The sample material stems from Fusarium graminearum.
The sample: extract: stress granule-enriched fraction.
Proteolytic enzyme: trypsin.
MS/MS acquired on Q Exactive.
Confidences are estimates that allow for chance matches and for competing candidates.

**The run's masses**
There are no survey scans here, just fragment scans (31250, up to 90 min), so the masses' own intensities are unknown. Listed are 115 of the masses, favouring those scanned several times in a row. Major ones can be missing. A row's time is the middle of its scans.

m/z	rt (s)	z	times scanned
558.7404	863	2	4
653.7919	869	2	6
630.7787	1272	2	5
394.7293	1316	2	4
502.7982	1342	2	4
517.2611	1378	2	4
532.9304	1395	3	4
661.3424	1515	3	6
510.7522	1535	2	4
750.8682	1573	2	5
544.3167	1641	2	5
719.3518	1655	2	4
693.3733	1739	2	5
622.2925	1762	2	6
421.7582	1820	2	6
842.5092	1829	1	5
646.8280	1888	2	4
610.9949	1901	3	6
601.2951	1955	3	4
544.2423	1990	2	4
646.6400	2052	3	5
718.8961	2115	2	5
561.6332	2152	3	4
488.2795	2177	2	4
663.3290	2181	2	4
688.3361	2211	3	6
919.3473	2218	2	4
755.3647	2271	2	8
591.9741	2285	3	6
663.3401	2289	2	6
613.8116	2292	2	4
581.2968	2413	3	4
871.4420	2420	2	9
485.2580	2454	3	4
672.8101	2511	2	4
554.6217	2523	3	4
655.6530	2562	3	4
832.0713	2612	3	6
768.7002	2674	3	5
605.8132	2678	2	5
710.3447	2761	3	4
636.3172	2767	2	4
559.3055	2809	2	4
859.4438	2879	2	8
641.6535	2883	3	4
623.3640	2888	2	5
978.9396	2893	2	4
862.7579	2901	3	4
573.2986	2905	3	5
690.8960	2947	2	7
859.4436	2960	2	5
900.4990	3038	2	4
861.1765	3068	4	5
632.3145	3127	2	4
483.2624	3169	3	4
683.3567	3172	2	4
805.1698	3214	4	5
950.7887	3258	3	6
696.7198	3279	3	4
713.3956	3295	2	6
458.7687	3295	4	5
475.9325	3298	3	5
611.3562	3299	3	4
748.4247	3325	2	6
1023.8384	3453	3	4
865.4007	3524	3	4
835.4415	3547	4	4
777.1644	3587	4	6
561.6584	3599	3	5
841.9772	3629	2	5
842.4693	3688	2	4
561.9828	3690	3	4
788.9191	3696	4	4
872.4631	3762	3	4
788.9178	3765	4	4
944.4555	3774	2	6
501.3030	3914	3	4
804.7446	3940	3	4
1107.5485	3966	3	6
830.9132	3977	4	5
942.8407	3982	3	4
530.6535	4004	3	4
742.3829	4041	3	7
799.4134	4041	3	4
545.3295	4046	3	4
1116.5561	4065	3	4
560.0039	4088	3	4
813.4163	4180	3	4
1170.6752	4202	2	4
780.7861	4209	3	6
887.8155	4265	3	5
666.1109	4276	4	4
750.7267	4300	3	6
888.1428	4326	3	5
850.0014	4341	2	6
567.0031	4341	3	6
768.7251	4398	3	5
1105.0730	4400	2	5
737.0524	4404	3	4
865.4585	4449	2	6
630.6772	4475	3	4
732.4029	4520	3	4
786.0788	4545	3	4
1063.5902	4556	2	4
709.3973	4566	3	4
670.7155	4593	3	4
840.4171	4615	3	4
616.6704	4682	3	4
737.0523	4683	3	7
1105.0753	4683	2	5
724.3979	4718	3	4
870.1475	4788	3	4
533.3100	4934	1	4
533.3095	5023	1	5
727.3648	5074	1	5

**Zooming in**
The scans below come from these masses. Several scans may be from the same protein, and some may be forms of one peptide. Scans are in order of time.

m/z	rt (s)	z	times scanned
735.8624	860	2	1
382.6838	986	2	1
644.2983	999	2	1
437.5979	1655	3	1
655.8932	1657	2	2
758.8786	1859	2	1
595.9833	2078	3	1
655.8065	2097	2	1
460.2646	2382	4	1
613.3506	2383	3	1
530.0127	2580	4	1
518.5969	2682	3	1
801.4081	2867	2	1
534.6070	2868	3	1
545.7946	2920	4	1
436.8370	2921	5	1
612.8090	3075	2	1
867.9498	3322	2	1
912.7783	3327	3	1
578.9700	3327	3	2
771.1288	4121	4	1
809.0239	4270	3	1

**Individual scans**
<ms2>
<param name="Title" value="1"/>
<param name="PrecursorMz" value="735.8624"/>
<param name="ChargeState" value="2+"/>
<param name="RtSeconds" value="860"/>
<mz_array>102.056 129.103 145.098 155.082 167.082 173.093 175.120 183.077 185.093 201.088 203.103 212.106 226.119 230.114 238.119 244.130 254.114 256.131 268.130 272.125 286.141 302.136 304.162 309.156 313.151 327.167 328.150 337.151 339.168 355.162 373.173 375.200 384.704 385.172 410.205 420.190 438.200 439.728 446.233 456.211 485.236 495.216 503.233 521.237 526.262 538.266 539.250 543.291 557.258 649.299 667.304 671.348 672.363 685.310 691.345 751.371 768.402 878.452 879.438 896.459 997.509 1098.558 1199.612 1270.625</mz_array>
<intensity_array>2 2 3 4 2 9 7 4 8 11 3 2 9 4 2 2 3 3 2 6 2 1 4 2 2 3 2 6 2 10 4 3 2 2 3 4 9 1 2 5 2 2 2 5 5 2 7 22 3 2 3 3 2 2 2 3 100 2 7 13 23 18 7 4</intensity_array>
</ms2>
Possible sequences:
- EAATTTQPQPAAER, probability 0.99
Matched peaks:
a1+ 102.056
a2+ 173.093
y1+ 175.120
b2-H2O+ 183.077
internal TT-H2O 185.093
b2+ 201.088
internal TT 203.103
internal TQ-H2O 212.106
internal QP 226.119
internal TQ 230.114
a3+ 244.130
b3-H2O+ 254.114
b3+ 272.125
y2+ 304.162
internal TQP-H2O 309.156
internal TQP 327.167
b4-H2O+ 355.162
b4+ 373.173
y3+ 375.200
y7++ 384.704
y8-H2O++ 439.728
y4+ 446.233
b5-H2O+ 456.211
y5-NH3+ 526.262
y5+ 543.291
b6-H2O+ 557.258
y6+ 671.348
y7-NH3+ 751.371
y7+ 768.402
y8-H2O+ 878.452
y8-NH3+ 879.438
y8+ 896.459
y9+ 997.509
y10+ 1098.558
y11+ 1199.612

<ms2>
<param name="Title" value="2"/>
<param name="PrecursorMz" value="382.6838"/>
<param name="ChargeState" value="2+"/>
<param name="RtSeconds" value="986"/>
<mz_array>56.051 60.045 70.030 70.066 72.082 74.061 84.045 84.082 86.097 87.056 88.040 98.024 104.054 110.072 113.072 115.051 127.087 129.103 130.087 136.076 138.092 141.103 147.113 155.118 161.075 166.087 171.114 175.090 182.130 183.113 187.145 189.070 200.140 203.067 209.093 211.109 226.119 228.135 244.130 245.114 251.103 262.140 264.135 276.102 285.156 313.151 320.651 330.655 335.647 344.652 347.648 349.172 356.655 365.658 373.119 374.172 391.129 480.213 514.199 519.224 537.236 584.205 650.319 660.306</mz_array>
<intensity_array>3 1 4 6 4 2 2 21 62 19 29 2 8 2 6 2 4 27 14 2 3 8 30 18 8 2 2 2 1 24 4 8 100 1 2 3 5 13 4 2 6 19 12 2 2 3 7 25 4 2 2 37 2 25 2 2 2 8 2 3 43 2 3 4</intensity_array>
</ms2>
Possible sequences:
- NLGMSDK, probability 0.99
Matched peaks:
imm S 60.045
imm K-NH3 84.082
imm L/I 86.097
a1+ 87.056
imm D 88.040
imm M 104.054
y1-H2O+ 129.103
y1-NH3+ 130.087
y1+ 147.113
internal GM-CO 161.075
internal LG 171.114
internal GM 189.070
a2+ 200.140
internal SD 203.067
b2-NH3+ 211.109
b2+ 228.135
y2-H2O+ 244.130
y2-NH3+ 245.114
y2+ 262.140
internal GMS 276.102
b3+ 285.156
y3+ 349.172
p-NH3++ 374.172
internal GMSD 391.129
y4+ 480.213
y5-H2O+ 519.224
y5+ 537.236
y6+ 650.319

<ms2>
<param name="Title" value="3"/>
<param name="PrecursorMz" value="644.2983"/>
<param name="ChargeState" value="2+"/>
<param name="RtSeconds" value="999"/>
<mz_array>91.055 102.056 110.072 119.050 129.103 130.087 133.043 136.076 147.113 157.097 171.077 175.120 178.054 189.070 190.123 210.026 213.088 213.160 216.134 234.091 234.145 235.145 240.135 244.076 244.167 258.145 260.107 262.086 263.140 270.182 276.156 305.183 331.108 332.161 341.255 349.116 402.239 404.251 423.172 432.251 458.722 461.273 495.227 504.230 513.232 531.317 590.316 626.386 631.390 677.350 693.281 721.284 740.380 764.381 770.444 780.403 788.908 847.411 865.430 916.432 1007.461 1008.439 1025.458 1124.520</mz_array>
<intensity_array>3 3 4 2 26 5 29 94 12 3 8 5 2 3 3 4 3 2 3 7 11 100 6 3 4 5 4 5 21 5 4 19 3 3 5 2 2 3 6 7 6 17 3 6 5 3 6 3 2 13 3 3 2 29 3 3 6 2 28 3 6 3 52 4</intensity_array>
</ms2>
Possible sequences:
- YVC(+57.02)TSSEGVASK, probability 0.99
Matched peaks:
imm E 102.056
y1-H2O+ 129.103
y1-NH3+ 130.087
imm C(cam) 133.043
imm Y 136.076
y1+ 147.113
internal GV 157.097
y2-H2O+ 216.134
internal C(+57.02)T-CO 234.091
y2+ 234.145
a2+ 235.145
internal VAS-H2O 240.135
internal C(+57.02)T-H2O 244.076
internal VAS 258.145
internal VC(+57.02) 260.107
internal C(+57.02)T 262.086
b2+ 263.140
y3+ 305.183
internal C(+57.02)TS-H2O 331.108
internal C(+57.02)TS 349.116
y4+ 404.251
b3+ 423.172
y5+ 461.273
y10-H2O++ 504.230
y10++ 513.232
y6+ 590.316
y7+ 677.350
y8+ 764.381
y9-H2O+ 847.411
y9+ 865.430
y10-NH3+ 1008.439
y10+ 1025.458
y11+ 1124.520

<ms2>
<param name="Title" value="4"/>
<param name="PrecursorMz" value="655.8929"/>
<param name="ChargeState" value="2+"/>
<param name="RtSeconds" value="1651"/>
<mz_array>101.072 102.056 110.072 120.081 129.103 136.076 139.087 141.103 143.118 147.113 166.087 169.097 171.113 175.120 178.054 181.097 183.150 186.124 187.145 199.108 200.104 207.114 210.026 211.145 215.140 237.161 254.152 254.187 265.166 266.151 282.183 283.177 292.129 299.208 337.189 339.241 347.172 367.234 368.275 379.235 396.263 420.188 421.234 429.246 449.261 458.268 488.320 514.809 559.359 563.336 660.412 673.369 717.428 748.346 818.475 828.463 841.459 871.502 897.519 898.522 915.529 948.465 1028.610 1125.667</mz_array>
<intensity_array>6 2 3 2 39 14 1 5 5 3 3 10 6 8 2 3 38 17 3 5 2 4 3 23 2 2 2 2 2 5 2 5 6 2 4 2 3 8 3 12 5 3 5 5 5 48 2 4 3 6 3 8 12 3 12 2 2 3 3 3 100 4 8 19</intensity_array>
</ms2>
Possible sequences:
- GKPLPTGTATVIR, probability 0.99
Matched peaks:
b2-NH3+ 169.097
internal PT-CO 171.113
y1+ 175.120
internal PT-H2O 181.097
internal PL-CO 183.150
b2+ 186.124
internal PT 199.108
internal PL 211.145
b3-H2O+ 265.166
b3-NH3+ 266.151
b3+ 283.177
internal KPL 339.241
b4-NH3+ 379.235
b4+ 396.263
y9-H2O++ 449.261
y9++ 458.268
y4+ 488.320
y10++ 514.809
y5+ 559.359
y11++ 563.336
y6+ 660.412
y7+ 717.428
y8+ 818.475
y9-H2O+ 897.519
y9-H2O+ isotope 898.522
y9+ 915.529
y10+ 1028.610
y11+ 1125.667

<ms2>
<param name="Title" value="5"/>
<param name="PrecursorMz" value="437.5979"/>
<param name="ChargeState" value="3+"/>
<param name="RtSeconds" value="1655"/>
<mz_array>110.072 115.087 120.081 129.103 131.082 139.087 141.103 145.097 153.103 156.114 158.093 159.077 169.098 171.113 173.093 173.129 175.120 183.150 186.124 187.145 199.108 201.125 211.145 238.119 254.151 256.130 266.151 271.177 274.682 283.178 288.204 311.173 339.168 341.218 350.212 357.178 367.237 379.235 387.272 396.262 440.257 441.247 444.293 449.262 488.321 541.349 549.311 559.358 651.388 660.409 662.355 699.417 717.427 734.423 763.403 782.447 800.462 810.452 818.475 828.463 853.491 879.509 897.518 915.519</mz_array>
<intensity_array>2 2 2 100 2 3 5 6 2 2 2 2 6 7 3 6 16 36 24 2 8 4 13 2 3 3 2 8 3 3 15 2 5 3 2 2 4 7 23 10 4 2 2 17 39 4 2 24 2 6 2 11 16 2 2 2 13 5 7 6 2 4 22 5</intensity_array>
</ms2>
Same neutral mass as scan 4, at another charge and at about the same time. Recurring here: scan 4's b3+, b4+, y1+, y4+, y5+, y6+, y7+ and y8+.
Possible sequences:
- GKPLPTGTATVIR, probability 0.98
Matched peaks:
internal TG-CO 131.082
internal TA-CO 145.097
y1-NH3+ 158.093
internal TG 159.077
b2-NH3+ 169.098
internal PT-CO 171.113
internal TA 173.093
internal TV-CO 173.129
y1+ 175.120
internal PL-CO 183.150
b2+ 186.124
internal PT 199.108
internal TV 201.125
internal PL 211.145
internal PTG-H2O 238.119
internal PTG 256.130
b3-NH3+ 266.151
y2-NH3+ 271.177
b3+ 283.178
y2+ 288.204
y7-H2O++ 350.212
internal PTGT 357.178
b4-NH3+ 379.235
y3+ 387.272
b4+ 396.262
y9-H2O++ 449.262
y4+ 488.321
y5-H2O+ 541.349
y5+ 559.358
b7+ 651.388
y6+ 660.409
y7-H2O+ 699.417
y7+ 717.427
b8-H2O+ 734.423
y8-H2O+ 800.462
y8+ 818.475
y9-H2O+ 897.518

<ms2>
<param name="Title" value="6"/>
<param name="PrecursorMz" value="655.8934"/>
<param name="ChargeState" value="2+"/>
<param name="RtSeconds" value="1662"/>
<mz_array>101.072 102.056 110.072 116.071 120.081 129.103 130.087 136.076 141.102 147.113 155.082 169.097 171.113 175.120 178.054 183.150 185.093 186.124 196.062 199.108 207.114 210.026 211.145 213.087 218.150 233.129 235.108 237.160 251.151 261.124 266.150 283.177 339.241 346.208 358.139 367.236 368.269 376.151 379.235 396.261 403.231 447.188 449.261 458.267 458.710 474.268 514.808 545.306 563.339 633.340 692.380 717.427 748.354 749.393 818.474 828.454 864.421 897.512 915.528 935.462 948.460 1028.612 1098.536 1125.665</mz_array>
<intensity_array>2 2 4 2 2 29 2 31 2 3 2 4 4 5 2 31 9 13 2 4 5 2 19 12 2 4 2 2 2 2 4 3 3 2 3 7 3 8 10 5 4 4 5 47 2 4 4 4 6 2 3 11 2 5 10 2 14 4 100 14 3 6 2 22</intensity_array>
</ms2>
The same neutral mass as scan 5, in a different charge state and at about the same time. Shared peaks include that scan's b2+, b3+, b4+, y1+, y7+ and y8+.
Possible sequences:
- GKPLPTGTATVIR, probability 0.99
Matched peaks:
b2-NH3+ 169.097
internal PT-CO 171.113
y1+ 175.120
internal PL-CO 183.150
b2+ 186.124
internal PT 199.108
internal PL 211.145
b3-NH3+ 266.150
b3+ 283.177
internal KPL 339.241
a4+ 368.269
b4-NH3+ 379.235
b4+ 396.261
b9-H2O++ 403.231
y9-H2O++ 449.261
y9++ 458.267
y10++ 514.808
y11++ 563.339
y7+ 717.427
y8+ 818.474
y9-H2O+ 897.512
y9+ 915.528
y10+ 1028.612
y11+ 1125.665

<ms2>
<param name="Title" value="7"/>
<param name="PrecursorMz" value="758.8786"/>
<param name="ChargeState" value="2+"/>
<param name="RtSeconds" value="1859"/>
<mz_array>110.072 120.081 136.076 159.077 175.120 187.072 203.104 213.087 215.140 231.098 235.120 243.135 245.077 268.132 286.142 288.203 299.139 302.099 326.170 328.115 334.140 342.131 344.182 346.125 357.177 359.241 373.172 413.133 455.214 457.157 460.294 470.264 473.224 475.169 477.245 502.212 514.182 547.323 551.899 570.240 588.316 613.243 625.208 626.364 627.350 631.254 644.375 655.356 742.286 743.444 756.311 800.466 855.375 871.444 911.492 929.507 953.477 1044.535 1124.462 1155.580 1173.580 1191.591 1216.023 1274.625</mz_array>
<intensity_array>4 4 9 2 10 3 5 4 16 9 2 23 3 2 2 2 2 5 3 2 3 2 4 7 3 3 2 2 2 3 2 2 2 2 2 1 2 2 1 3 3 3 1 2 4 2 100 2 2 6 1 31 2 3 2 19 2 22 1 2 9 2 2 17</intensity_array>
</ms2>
Possible sequences:
- LETEDEGVPSTAIR, probability 0.99
Matched peaks:
internal EG-CO 159.077
y1+ 175.120
internal EG 187.072
internal ET-CO 203.104
internal ET-H2O 213.087
a2+ 215.140
internal ET 231.098
b2+ 243.135
internal ED 245.077
internal EGV-H2O 268.132
internal EGV 286.142
y2+ 288.203
internal DEG 302.099
b3-H2O+ 326.170
internal TED-H2O 328.115
b3+ 344.182
internal TED 346.125
internal PSTA 357.177
y3+ 359.241
b4-H2O+ 455.214
y4+ 460.294
internal PSTAI 470.264
b4+ 473.224
internal ETED 475.169
y5+ 547.323
b5-H2O+ 570.240
y6-H2O+ 626.364
y6-NH3+ 627.350
y6+ 644.375
y7+ 743.444
b7-H2O+ 756.311
y8+ 800.466
b8-H2O+ 855.375
y9-H2O+ 911.492
y9+ 929.507
y10+ 1044.535
y11+ 1173.580
y12+ 1274.625

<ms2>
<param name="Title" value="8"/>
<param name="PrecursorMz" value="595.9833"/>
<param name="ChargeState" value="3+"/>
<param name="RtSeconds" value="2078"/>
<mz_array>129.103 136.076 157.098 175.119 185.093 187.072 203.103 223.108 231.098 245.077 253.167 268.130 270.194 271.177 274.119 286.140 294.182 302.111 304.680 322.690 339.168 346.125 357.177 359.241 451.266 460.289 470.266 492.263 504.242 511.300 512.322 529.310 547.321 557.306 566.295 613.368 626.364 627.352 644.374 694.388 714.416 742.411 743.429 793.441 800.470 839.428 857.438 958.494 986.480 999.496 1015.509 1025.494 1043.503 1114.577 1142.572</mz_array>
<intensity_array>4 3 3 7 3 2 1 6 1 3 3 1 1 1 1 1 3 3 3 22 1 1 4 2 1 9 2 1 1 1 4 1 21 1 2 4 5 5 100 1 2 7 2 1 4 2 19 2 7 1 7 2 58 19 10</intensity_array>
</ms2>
Relative to scan 7, this peptide measures about 269.19 Da heavier. Shared peaks include that scan's y1+, y3+, y4+, y5+, y6+ and y8+. Shifted by that mass: that scan's b2+ to 512.322 (b4+ here), b3+ to 613.368 (b5+ here), b4+ to 742.411 (b6+ here).
Possible sequences:
- IRLETEDEGVPSTAIR, probability 0.99
Matched peaks:
internal GV-CO 129.103
internal GV 157.098
y1+ 175.119
internal PS 185.093
internal EG 187.072
internal ET-CO 203.103
internal ET 231.098
internal ED 245.077
b2-NH3+ 253.167
internal EGV-H2O 268.130
b2+ 270.194
y2-NH3+ 271.177
internal EGV 286.140
y6++ 322.690
internal TED 346.125
internal PSTA 357.177
y3+ 359.241
y4+ 460.289
b4+ 512.322
y5-H2O+ 529.310
y5+ 547.321
b5+ 613.368
y6-H2O+ 626.364
y6-NH3+ 627.352
y6+ 644.374
a6+ 714.416
b6+ 742.411
y8+ 800.470
b7-H2O+ 839.428
b7+ 857.438
b8+ 986.480
a9+ 1015.509
b9-H2O+ 1025.494
b9+ 1043.503
a10+ 1114.577
b10+ 1142.572

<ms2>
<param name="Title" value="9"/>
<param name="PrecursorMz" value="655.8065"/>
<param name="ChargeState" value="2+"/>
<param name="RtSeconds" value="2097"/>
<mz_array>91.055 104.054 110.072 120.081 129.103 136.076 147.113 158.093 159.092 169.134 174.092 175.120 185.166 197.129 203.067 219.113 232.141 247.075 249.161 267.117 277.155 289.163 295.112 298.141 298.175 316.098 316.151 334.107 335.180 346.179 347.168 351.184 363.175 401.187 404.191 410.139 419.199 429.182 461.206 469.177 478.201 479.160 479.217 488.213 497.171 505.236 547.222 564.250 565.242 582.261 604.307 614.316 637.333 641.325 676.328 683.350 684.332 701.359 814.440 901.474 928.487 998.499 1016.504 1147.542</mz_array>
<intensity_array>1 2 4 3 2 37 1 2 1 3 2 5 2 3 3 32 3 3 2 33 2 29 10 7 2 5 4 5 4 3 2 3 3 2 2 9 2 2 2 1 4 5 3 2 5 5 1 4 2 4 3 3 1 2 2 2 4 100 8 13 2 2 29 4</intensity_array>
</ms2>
Possible sequences:
- YMDSLPVTDGGR, probability 0.99
Matched peaks:
imm M 104.054
imm Y 136.076
y1-NH3+ 158.093
internal PV-CO 169.134
y1+ 175.120
internal PV 197.129
internal DS 203.067
y2+ 232.141
internal MD 247.075
a2+ 267.117
y3+ 289.163
b2+ 295.112
internal DSL-H2O 298.141
internal SLP 298.175
internal MDS-H2O 316.098
internal DSL 316.151
internal MDS 334.107
y7++ 351.184
y4+ 404.191
b3+ 410.139
a4+ 469.177
b4-H2O+ 479.160
y5-NH3+ 488.213
b4+ 497.171
y5+ 505.236
y6+ 604.307
y7-H2O+ 683.350
y7-NH3+ 684.332
y7+ 701.359
y8+ 814.440
y9+ 901.474
y10-H2O+ 998.499
y10+ 1016.504
y11+ 1147.542

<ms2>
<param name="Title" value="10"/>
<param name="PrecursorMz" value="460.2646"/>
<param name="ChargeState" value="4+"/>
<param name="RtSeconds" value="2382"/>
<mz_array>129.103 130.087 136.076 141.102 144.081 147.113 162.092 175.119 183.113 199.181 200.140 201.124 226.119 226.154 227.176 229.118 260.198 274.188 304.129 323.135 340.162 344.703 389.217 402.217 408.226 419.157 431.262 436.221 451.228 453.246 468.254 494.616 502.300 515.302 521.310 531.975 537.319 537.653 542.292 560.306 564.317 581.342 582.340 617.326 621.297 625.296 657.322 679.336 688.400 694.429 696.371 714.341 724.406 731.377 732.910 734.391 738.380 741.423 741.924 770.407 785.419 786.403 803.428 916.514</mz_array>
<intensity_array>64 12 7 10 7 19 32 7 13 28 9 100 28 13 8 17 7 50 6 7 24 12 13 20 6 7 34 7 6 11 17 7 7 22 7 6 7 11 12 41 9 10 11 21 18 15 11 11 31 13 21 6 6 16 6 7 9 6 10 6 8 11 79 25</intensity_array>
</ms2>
Possible sequences:
- DLKPQNLLIDKEGNLK, probability 0.99
Matched peaks:
y1-H2O+ 129.103
y1-NH3+ 130.087
y1+ 147.113
internal LL-CO 199.181
a2+ 201.124
internal PQ 226.119
internal KP 226.154
internal LL 227.176
b2+ 229.118
y2+ 260.198
internal PQN 340.162
y6++ 344.703
y7++ 402.217
y4+ 431.262
internal PQNL 453.246
internal KPQN 468.254
y13+++ 494.616
y9++ 515.302
y14+++ 537.319
y14+++ isotope 537.653
y5-H2O+ 542.292
y5+ 560.306
b5-H2O+ 564.317
b6-NH3+ 679.336
y6+ 688.400
b6+ 696.371
b13++ 732.910
y13++ 741.423
y13++ isotope 741.924
y7-H2O+ 785.419
y7-NH3+ 786.403
y7+ 803.428
y8+ 916.514

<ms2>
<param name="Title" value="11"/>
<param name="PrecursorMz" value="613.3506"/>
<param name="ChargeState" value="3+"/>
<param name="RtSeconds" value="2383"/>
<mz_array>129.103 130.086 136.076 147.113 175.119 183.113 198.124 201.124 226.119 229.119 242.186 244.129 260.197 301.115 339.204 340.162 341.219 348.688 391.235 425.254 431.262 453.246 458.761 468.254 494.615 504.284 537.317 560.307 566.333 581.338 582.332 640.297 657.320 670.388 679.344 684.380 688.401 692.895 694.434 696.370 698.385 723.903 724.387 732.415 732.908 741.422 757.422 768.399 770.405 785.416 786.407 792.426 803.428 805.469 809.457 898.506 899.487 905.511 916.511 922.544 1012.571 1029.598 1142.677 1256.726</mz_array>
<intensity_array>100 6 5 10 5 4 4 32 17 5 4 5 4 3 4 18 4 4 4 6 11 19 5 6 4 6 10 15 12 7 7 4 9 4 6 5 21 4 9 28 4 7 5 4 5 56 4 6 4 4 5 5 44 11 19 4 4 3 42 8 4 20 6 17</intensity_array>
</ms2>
Same neutral mass as scan 10, at another charge and at about the same time. Recurring here: that scan's y4+, y5+, y6+, y7+, y8+, y13++, y13+++ and y14+++.
Possible sequences:
- DLKPQNLLIDKEGNLK, probability 0.99
Matched peaks:
y1-H2O+ 129.103
y1-NH3+ 130.086
y1+ 147.113
internal PQ-CO 198.124
a2+ 201.124
internal PQ 226.119
b2+ 229.119
y2-H2O+ 242.186
internal DK 244.129
y2+ 260.197
internal EGN 301.115
b3-H2O+ 339.204
internal PQN 340.162
internal NLL 341.219
b6++ 348.688
y4+ 431.262
internal PQNL 453.246
y8++ 458.761
y13+++ 494.615
y14+++ 537.317
y5+ 560.307
internal PQNLL 566.333
b5+ 582.332
y6-H2O+ 670.388
b6-NH3+ 679.344
y12-NH3++ 684.380
y6+ 688.401
y12++ 692.895
b6+ 696.370
b13-H2O++ 723.903
y13-H2O++ 732.415
b13++ 732.908
y13++ 741.422
y7-H2O+ 785.416
y7-NH3+ 786.407
b7-NH3+ 792.426
y7+ 803.428
y14++ 805.469
b7+ 809.457
y8-H2O+ 898.506
y8-NH3+ 899.487
b8-NH3+ 905.511
y8+ 916.511
b8+ 922.544
y9-NH3+ 1012.571
y9+ 1029.598
y10+ 1142.677
y11+ 1256.726

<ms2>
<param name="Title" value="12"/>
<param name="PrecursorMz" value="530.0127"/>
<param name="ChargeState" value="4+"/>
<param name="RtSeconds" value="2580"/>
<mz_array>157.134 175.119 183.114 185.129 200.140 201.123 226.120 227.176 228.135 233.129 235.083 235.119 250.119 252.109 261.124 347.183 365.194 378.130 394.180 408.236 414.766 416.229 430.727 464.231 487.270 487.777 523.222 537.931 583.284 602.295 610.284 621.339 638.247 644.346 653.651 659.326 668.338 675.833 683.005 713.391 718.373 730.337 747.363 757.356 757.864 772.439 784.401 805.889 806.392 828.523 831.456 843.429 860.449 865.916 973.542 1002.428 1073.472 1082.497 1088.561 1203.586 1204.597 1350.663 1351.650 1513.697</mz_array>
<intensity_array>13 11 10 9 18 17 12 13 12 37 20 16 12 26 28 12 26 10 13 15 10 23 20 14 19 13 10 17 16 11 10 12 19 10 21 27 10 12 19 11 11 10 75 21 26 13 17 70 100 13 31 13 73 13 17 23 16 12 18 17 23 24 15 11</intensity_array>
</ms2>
Possible sequences:
- AALNHPYFDDILGRKEEE, probability 0.99
Matched peaks:
internal LNH 365.194
internal FDD 378.130
y7++ 430.727
y8++ 487.270
internal PYFD 523.222
y14+++ 583.284
y10++ 602.295
internal PYFDD 638.247
y11++ 675.833
y6-NH3+ 730.337
y6+ 747.363
y12++ 757.356
y12++ isotope 757.864
y13++ 805.889
y13++ isotope 806.392
y7-NH3+ 843.429
y7+ 860.449
y14-NH3++ 865.916
y8+ 973.542
y9+ 1088.561
y10+ 1203.586
y10+ isotope 1204.597
y11+ 1350.663

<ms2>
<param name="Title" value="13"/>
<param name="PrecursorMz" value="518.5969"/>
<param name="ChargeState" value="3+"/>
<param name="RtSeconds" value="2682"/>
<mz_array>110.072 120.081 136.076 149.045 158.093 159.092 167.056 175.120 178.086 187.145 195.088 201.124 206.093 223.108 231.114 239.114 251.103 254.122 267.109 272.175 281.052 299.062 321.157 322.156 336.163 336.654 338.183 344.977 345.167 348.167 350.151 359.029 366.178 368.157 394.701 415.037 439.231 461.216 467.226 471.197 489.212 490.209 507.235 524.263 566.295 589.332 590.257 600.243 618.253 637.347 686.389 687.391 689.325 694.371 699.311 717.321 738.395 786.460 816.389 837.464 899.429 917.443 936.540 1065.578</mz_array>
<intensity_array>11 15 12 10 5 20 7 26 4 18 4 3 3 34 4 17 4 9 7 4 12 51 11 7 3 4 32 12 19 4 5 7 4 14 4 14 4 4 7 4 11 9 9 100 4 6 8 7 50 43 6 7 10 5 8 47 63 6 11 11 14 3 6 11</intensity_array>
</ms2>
Possible sequences:
- SYTHEVVTLWYR, probability 0.99
Matched peaks:
imm H 110.072
imm Y 136.076
y1-NH3+ 158.093
imm W 159.092
y1+ 175.120
internal VT 201.124
a2+ 223.108
internal TH 239.114
b2+ 251.103
y3-NH3++ 254.122
internal HE 267.109
y2-NH3+ 321.157
internal WY-CO 322.156
y2+ 338.183
internal HEV-H2O 348.167
internal WY 350.151
internal HEV 366.178
internal THE 368.157
a4+ 461.216
internal THEV 467.226
b4-H2O+ 471.197
b4+ 489.212
y3-NH3+ 507.235
y3+ 524.263
a5+ 590.257
b5-H2O+ 600.243
b5+ 618.253
y4+ 637.347
a6+ 689.325
b6-H2O+ 699.311
b6+ 717.321
y5+ 738.395
b7+ 816.389
y6+ 837.464
b8-H2O+ 899.429
b8+ 917.443
y7+ 936.540
y8+ 1065.578

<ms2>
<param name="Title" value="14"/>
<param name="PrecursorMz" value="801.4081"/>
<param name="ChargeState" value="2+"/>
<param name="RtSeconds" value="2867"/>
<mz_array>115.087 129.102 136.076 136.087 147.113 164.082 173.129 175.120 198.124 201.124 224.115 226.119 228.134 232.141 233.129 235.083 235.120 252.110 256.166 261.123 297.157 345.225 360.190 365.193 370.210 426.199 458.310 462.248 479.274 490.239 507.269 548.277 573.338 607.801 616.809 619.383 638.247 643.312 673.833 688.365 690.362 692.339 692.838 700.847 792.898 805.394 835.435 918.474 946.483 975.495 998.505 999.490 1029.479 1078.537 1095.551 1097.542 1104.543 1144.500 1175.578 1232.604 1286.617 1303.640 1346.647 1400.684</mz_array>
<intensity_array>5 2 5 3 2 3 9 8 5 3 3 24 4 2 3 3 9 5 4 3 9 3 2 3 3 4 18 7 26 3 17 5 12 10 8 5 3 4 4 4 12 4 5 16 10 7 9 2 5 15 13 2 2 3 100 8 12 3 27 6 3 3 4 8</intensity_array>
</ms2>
Compared with scan 12, this peptide measures about 515.22 Da lighter. Moved by the same mass: that scan's y6+ to 232.141 (y2+ here), y7+ to 345.225 (y3+ here), y8+ to 458.310 (y4+ here), y9+ to 573.338 (y5+ here), y10+ to 688.365 (y6+ here).
Possible sequences:
- AALNHPYFDDILGR, probability 0.99
Matched peaks:
a2+ 115.087
imm Y 136.076
y1+ 175.120
internal NH-CO 224.115
internal LN 228.134
y2+ 232.141
internal PY-CO 233.129
internal HP 235.120
internal NH 252.110
b3+ 256.166
internal PY 261.123
y3+ 345.225
internal LNH 365.193
b4+ 370.210
y4+ 458.310
internal LNHP 462.248
a5+ 479.274
b5-NH3+ 490.239
b5+ 507.269
y9++ 548.277
y5+ 573.338
y10-H2O++ 607.801
y10++ 616.809
internal PYFDD 638.247
y11++ 673.833
y6+ 688.365
p-NH3++ 792.898
y7+ 835.435
y8+ 998.505
b9+ 1029.479
y9+ 1095.551
b10+ 1144.500
y10+ 1232.604
y11+ 1346.647
Probably mixed in: TVPQAEGLDAMLAER [z=2] - b2+ 201.124, y6+ 690.362, y7+ 805.394, y8+ 918.474, y9+ 975.495, y10+ 1104.543, y11+ 1175.578, y12+ 1303.640, y13+ 1400.684

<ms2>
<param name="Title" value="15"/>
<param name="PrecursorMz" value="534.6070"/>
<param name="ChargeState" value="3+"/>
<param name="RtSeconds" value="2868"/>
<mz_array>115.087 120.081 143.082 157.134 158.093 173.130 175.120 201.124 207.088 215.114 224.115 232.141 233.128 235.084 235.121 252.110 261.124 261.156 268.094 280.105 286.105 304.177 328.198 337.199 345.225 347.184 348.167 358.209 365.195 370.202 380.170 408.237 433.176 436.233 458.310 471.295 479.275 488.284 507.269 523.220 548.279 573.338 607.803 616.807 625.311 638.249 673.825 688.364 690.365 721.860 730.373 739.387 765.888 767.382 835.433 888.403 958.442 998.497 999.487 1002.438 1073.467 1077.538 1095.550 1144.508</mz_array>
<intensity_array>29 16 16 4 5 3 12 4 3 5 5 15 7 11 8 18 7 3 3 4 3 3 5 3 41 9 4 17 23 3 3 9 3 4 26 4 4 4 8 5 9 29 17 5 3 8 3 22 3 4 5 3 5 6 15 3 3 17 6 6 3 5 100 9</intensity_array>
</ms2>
The same neutral mass as scan 14, at another charge and at about the same time. The peaks in common include scan 14's y5+, y6+, y7+, y8+, y9+, y9++, y10++ and y11++.
Possible sequences:
- AALNHPYFDDILGR, probability 0.99
Matched peaks:
a2+ 115.087
imm F 120.081
b2+ 143.082
y1-NH3+ 158.093
y1+ 175.120
y2-NH3+ 215.114
internal NH-CO 224.115
y2+ 232.141
internal PY-CO 233.128
internal HP 235.121
internal NH 252.110
internal PY 261.124
y3-NH3+ 328.198
y3+ 345.225
internal LNH 365.195
internal ALNH 436.233
y4+ 458.310
a5+ 479.275
b5+ 507.269
internal PYFD 523.220
y9++ 548.279
y5+ 573.338
y10-H2O++ 607.803
y10++ 616.807
internal PYFDD 638.249
y11++ 673.825
y6+ 688.364
y12-NH3++ 721.860
y12++ 730.373
a7+ 739.387
y13++ 765.888
b7+ 767.382
y7+ 835.433
y8+ 998.497
y9-H2O+ 1077.538
y9+ 1095.550
b10+ 1144.508

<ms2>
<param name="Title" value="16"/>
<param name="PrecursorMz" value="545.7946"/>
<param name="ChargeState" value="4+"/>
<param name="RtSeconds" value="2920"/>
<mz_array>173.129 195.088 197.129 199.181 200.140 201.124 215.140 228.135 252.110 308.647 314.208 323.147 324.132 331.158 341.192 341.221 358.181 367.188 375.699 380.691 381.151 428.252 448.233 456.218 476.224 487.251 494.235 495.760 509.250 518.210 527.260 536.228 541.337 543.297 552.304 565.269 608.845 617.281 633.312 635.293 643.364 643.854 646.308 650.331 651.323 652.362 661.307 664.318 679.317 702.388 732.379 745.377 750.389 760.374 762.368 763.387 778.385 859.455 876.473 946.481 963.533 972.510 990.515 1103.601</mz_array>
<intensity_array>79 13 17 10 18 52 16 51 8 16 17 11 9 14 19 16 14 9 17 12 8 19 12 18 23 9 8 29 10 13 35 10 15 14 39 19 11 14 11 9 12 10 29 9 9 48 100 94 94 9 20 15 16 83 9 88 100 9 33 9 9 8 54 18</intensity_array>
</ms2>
Possible sequences:
- ELNHANVVSLLNIVHADGHK, probability 0.99
Matched peaks:
internal SL-CO 173.129
internal GH 195.088
internal LN-CO 200.140
internal SL 201.124
a2+ 215.140
internal LN 228.135
internal NH 252.110
internal SLL 314.208
internal NHA 323.147
internal HAD 324.132
b6-H2O++ 331.158
y3+ 341.192
internal LLN 341.221
b7-H2O++ 380.691
internal HADG 381.151
internal SLLN 428.252
y4+ 456.218
b4-H2O+ 476.224
y9-NH3++ 487.251
b4+ 494.235
y9++ 495.760
y5-H2O+ 509.250
y5+ 527.260
y10-H2O++ 543.297
y10++ 552.304
b5+ 565.269
y11++ 608.845
b12-H2O++ 643.854
y6-H2O+ 646.308
a6+ 651.323
y12++ 652.362
b6-H2O+ 661.307
y6+ 664.318
b6+ 679.317
y7-H2O+ 745.377
a7+ 750.389
b7-H2O+ 760.374
y7+ 763.387
b7+ 778.385
y8+ 876.473
b9-H2O+ 946.481
y9-H2O+ 972.510
y9+ 990.515
y10+ 1103.601

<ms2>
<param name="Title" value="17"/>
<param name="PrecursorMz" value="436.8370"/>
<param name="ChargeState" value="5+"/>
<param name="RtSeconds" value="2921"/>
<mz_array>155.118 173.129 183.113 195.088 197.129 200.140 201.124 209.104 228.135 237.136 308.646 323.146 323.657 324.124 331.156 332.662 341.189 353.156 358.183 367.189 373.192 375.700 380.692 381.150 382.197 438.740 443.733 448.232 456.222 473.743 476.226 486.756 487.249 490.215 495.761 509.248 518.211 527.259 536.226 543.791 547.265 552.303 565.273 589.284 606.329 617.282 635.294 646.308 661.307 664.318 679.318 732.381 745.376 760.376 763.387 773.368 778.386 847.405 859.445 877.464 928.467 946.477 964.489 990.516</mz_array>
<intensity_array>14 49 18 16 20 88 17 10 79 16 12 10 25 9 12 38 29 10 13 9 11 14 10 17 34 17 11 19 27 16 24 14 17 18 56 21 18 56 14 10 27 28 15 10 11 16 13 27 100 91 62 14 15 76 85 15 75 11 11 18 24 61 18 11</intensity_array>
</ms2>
The same neutral mass as scan 16, at another charge and at about the same time. Shared peaks include that scan's b7+, y4+, y5+, y6+, y7+, y9+, y9++ and y10++.
Possible sequences:
- ELNHANVVSLLNIVHADGHK, probability 0.99
Matched peaks:
internal SL-CO 173.129
internal SL-H2O 183.113
internal GH 195.088
internal LN-CO 200.140
internal SL 201.124
internal HA 209.104
internal LN 228.135
internal VH 237.136
internal NHA 323.146
y6-H2O++ 323.657
b6-H2O++ 331.156
y6++ 332.662
y7-H2O++ 373.192
b7-H2O++ 380.692
internal HADG 381.150
y7++ 382.197
y8++ 438.740
y4+ 456.222
b9-H2O++ 473.743
b4-H2O+ 476.226
y9-H2O++ 486.756
y9-NH3++ 487.249
y9++ 495.761
y5-H2O+ 509.248
y5+ 527.259
y10-NH3++ 543.791
b5-H2O+ 547.265
y10++ 552.303
b5+ 565.273
y6-H2O+ 646.308
b6-H2O+ 661.307
y6+ 664.318
b6+ 679.318
y7-H2O+ 745.376
b7-H2O+ 760.376
y7+ 763.387
b7+ 778.386
b8-H2O+ 859.445
b9-H2O+ 946.477
b9+ 964.489
y9+ 990.516

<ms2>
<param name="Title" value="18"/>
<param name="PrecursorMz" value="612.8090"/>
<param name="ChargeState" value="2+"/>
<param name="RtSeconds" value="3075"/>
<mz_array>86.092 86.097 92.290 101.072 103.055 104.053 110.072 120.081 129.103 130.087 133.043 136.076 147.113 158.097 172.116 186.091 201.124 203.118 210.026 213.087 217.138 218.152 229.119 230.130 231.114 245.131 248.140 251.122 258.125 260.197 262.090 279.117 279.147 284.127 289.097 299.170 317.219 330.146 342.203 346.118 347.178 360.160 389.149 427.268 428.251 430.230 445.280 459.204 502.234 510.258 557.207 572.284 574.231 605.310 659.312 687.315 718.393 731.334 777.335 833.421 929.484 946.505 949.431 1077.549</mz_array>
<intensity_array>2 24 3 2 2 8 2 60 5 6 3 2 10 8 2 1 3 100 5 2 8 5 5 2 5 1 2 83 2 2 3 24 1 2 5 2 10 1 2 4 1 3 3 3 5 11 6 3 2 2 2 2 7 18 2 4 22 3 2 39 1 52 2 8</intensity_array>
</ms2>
Possible sequences:
- FMLDLC(+57.02)QGIK, probability 0.99
Matched peaks:
imm L/I 86.097
imm Q 101.072
imm M 104.053
imm F 120.081
y1-H2O+ 129.103
y1-NH3+ 130.087
imm C(cam) 133.043
y1+ 147.113
internal LD-CO 201.124
internal ML-CO 217.138
internal LD 229.119
internal ML 245.131
a2+ 251.122
y2+ 260.197
b2+ 279.117
internal C(+57.02)Q 289.097
internal QGI 299.170
y3+ 317.219
internal LDL 342.203
internal C(+57.02)QG 346.118
internal MLD 360.160
internal DLC(+57.02) 389.149
y4-H2O+ 427.268
y4-NH3+ 428.251
y4+ 445.280
internal LC(+57.02)QG 459.204
internal LDLC(+57.02) 502.234
y5+ 605.310
y6+ 718.393
y7+ 833.421
y8-NH3+ 929.484
y8+ 946.505
y9+ 1077.549

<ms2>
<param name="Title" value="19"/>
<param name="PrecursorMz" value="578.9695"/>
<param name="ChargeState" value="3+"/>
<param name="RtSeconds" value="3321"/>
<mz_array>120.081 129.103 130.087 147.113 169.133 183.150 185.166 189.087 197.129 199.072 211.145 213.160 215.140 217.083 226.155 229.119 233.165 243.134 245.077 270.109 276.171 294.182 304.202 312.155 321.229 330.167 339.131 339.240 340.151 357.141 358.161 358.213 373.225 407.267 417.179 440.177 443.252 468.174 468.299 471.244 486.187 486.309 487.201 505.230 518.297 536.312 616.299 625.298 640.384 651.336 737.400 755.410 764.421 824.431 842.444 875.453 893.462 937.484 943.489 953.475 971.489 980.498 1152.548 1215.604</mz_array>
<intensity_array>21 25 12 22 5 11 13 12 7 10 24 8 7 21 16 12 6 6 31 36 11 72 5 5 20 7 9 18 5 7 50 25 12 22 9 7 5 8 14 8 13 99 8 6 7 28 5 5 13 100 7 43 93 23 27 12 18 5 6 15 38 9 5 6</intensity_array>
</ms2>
Possible sequences:
- KPLFPGDSEIDEIFK, probability 0.99
Matched peaks:
imm F 120.081
y1-H2O+ 129.103
y1-NH3+ 130.087
y1+ 147.113
internal PL-CO 183.150
internal SE-CO 189.087
internal SE-H2O 199.072
internal PL 211.145
internal EI-CO 215.140
internal SE 217.083
b2+ 226.155
internal ID 229.119
internal EI 243.134
internal DE 245.077
internal PGD 270.109
y2-H2O+ 276.171
y2+ 294.182
internal SEI-H2O 312.155
b3-H2O+ 321.229
internal SEI 330.167
b3+ 339.240
internal EID-H2O 340.151
internal PGDS 357.141
internal EID 358.161
internal PLF 358.213
y3+ 407.267
internal FPGD 417.179
b4-H2O+ 468.299
internal IDEI 471.244
internal PGDSE 486.187
b4+ 486.309
internal DEIF 505.230
y4-H2O+ 518.297
y4+ 536.312
y11-H2O++ 616.299
y11++ 625.298
b6+ 640.384
y5+ 651.336
b7-H2O+ 737.400
b7+ 755.410
y6+ 764.421
b8-H2O+ 824.431
b8+ 842.444
y7-H2O+ 875.453
y7+ 893.462
a9+ 943.489
b9-H2O+ 953.475
b9+ 971.489
y8+ 980.498
y10+ 1152.548

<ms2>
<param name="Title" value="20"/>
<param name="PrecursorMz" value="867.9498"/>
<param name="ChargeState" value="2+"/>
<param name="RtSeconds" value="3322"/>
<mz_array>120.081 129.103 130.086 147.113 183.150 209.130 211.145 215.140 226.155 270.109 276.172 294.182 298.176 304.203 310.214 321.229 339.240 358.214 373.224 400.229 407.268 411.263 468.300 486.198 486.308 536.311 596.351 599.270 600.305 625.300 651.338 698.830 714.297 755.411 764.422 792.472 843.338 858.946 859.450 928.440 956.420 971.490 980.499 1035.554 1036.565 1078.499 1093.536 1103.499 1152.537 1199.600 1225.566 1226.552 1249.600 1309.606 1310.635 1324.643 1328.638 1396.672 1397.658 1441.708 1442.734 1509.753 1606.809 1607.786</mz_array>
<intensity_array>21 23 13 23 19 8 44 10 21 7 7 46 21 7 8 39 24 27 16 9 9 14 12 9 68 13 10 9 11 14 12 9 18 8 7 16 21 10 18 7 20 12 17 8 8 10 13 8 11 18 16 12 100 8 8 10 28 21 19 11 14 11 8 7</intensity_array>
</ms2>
Same neutral mass as scan 19, in a different charge state and at about the same time. The peaks in common include scan 19's y2+, y3+, y4+, y5+, y6+, y8+, y10+ and y11++.
Possible sequences:
- KPLFPGDSEIDEIFK, probability 0.99
Matched peaks:
imm F 120.081
y1-H2O+ 129.103
y1-NH3+ 130.086
y1+ 147.113
internal PL-CO 183.150
b2-NH3+ 209.130
internal PL 211.145
b2+ 226.155
internal PGD 270.109
y2-H2O+ 276.172
y2+ 294.182
b3-H2O+ 321.229
b3+ 339.240
internal PLF 358.214
y3+ 407.268
b4-H2O+ 468.300
b4+ 486.308
y4+ 536.311
internal PGDSEI 599.270
b11++ 600.305
y11++ 625.300
y5+ 651.338
y12++ 698.830
b7+ 755.411
y6+ 764.422
p-H2O++ 858.946
p-NH3++ 859.450
b9+ 971.490
y8+ 980.499
y9-NH3+ 1078.499
y10+ 1152.537
b11+ 1199.600
y11+ 1249.600
b12-H2O+ 1310.635
b12+ 1328.638
y12+ 1396.672
b13+ 1441.708
y13+ 1509.753
y14+ 1606.809

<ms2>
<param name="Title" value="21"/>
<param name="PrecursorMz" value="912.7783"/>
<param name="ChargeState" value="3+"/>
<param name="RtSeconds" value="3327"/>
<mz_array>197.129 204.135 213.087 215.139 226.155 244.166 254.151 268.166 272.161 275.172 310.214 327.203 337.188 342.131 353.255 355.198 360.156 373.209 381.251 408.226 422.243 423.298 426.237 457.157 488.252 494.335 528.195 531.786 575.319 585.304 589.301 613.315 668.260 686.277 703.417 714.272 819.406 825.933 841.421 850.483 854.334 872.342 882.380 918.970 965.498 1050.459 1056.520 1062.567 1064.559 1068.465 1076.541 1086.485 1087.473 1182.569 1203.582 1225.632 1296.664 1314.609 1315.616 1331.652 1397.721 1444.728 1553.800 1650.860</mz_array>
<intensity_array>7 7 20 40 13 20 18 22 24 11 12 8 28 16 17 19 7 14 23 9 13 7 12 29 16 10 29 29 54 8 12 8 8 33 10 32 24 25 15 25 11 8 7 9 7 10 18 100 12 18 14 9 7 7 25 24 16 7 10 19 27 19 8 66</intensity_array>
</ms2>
Possible sequences:
- TLGTPDEDAWPGVTAYPDFKPSFPK, probability 0.99
Matched peaks:
b2-H2O+ 197.129
internal PD 213.087
b2+ 215.139
y2-H2O+ 226.155
y2+ 244.166
b3-H2O+ 254.151
b3+ 272.161
internal PDE 342.131
b4-H2O+ 355.198
internal PDF 360.156
b4+ 373.209
internal PGVTA 426.237
internal PDED 457.157
internal PDFK 488.252
internal PDEDA 528.195
y9++ 531.786
y5+ 575.319
internal PGVTAY 589.301
y10++ 613.315
y6+ 703.417
internal PDEDAW 714.272
y15++ 825.933
y7+ 850.483
b9-H2O+ 882.380
y16++ 918.970
y9+ 1062.567
b10-H2O+ 1068.465
y19++ 1076.541
b10+ 1086.485
y21++ 1182.569
y10+ 1225.632
y11+ 1296.664
y12+ 1397.721
y14+ 1553.800
y15+ 1650.860
Probably mixed in: APVILQFSQGGAAYFAGK [z=2] - y2+ 204.135, b3+ 268.166, y3+ 275.172, b4+ 381.251, y4+ 422.243, b5+ 494.335, y5+ 585.304, y9+ 841.421, y11+ 1056.520, y12+ 1203.582, y14+ 1444.728

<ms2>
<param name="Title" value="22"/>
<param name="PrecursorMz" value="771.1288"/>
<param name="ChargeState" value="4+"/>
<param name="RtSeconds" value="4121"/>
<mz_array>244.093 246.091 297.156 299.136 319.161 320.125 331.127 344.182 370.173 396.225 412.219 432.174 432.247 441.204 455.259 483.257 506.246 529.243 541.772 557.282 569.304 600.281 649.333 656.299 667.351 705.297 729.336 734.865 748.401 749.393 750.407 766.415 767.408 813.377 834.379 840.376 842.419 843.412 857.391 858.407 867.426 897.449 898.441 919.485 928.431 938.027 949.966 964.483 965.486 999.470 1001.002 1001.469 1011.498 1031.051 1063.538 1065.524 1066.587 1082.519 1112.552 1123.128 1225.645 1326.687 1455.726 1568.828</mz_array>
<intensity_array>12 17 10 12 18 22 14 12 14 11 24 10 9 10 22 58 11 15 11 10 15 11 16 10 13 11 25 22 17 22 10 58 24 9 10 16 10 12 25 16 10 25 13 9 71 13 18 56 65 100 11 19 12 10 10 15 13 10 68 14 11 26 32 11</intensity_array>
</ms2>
Possible sequences: not identified

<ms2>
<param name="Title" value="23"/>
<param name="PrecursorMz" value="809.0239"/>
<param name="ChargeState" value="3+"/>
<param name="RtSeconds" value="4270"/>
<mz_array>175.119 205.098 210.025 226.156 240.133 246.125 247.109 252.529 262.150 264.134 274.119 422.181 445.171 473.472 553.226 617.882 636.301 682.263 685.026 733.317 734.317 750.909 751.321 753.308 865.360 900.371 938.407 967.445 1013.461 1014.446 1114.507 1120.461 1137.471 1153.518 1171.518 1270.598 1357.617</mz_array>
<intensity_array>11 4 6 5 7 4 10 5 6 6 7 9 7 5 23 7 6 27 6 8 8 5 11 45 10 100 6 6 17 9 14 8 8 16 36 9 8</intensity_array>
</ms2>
Possible sequences:
- QYSTGVDMWSVGTIFAEMC(+57.02)SR, probability 0.99
Matched peaks:
y1+ 175.119
y2+ 262.150
a2+ 264.134
b2-H2O+ 274.119
y3+ 422.181
y4+ 553.226
b6+ 636.301
y5+ 682.263
b7-H2O+ 733.317
b7+ 751.321
y6+ 753.308
y7+ 900.371
y8+ 1013.461
y9+ 1114.507
b10-H2O+ 1137.471
y10-H2O+ 1153.518
y10+ 1171.518
y11+ 1270.598
y12+ 1357.617

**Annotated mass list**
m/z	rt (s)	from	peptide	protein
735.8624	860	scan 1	EAATTTQPQPAAER	Uncharacterized protein (A0A2H3GAX8)
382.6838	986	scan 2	NLGMSDK	Cyclin-dependent kinase 1 (A0A4U9ERW7)
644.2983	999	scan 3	YVC(+57.02)TSSEGVASK	Uncharacterized protein (A0A2H3GAX8)
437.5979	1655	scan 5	GKPLPTGTATVIR	Cyclin-dependent kinase 1 (A0A4U9ERW7)
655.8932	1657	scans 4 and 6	GKPLPTGTATVIR	Cyclin-dependent kinase 1 (A0A4U9ERW7)
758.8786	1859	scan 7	LETEDEGVPSTAIR	Cyclin-dependent kinase 1 (A0A4U9ERW7)
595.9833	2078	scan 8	IRLETEDEGVPSTAIR	Cyclin-dependent kinase 1 (A0A4U9ERW7)
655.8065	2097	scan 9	YMDSLPVTDGGR	Cyclin-dependent kinase 1 (A0A4U9ERW7)
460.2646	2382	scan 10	DLKPQNLLIDKEGNLK	Cyclin-dependent kinase 1 (A0A4U9ERW7)
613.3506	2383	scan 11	DLKPQNLLIDKEGNLK	Cyclin-dependent kinase 1 (A0A4U9ERW7)
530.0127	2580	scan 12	AALNHPYFDDILGRKEEE	Cyclin-dependent kinase 1 (A0A4U9ERW7)
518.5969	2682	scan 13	SYTHEVVTLWYR	Cyclin-dependent kinase 1 (A0A4U9ERW7)
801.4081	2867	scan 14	AALNHPYFDDILGR	Cyclin-dependent kinase 1 (A0A4U9ERW7)
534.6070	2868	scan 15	AALNHPYFDDILGR	Cyclin-dependent kinase 1 (A0A4U9ERW7)
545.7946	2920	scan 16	ELNHANVVSLLNIVHADGHK	Cyclin-dependent kinase 1 (A0A4U9ERW7)
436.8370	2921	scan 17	ELNHANVVSLLNIVHADGHK	Cyclin-dependent kinase 1 (A0A4U9ERW7)
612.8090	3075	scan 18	FMLDLC(+57.02)QGIK	Cyclin-dependent kinase 1 (A0A4U9ERW7)
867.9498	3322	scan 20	KPLFPGDSEIDEIFK	Cyclin-dependent kinase 1 (A0A4U9ERW7)
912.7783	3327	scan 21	TLGTPDEDAWPGVTAYPDFKPSFPK	Cyclin-dependent kinase 1 (A0A4U9ERW7)
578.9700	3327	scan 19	KPLFPGDSEIDEIFK	Cyclin-dependent kinase 1 (A0A4U9ERW7)
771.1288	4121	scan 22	unknown	-
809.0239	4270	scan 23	QYSTGVDMWSVGTIFAEMC(+57.02)SR	Cyclin-dependent kinase 1 (A0A4U9ERW7)

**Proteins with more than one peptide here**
- Scans 1 and 3: 2 peptides of Uncharacterized protein (FUG_LOCUS133257, A0A2H3GAX8, Gibberella zeae). These scans cover residues 198-209 and 297-310 of its 312 residues.
- Scans 2, 4, 5, 6, 7, 8, 9, 10, 11, 12, 13, 14, 15, 16, 17, 18, 19, 20, 21 and 23: 14 peptides of Cyclin-dependent kinase 1 (FUG_LOCUS397463, A0A4U9ERW7, Gibberella zeae). These scans cover residues 36-51, 58-77, 92-123, 128-137, 148-163, 179-190, 200-235, 239-263 and 300-317 of its 317 residues.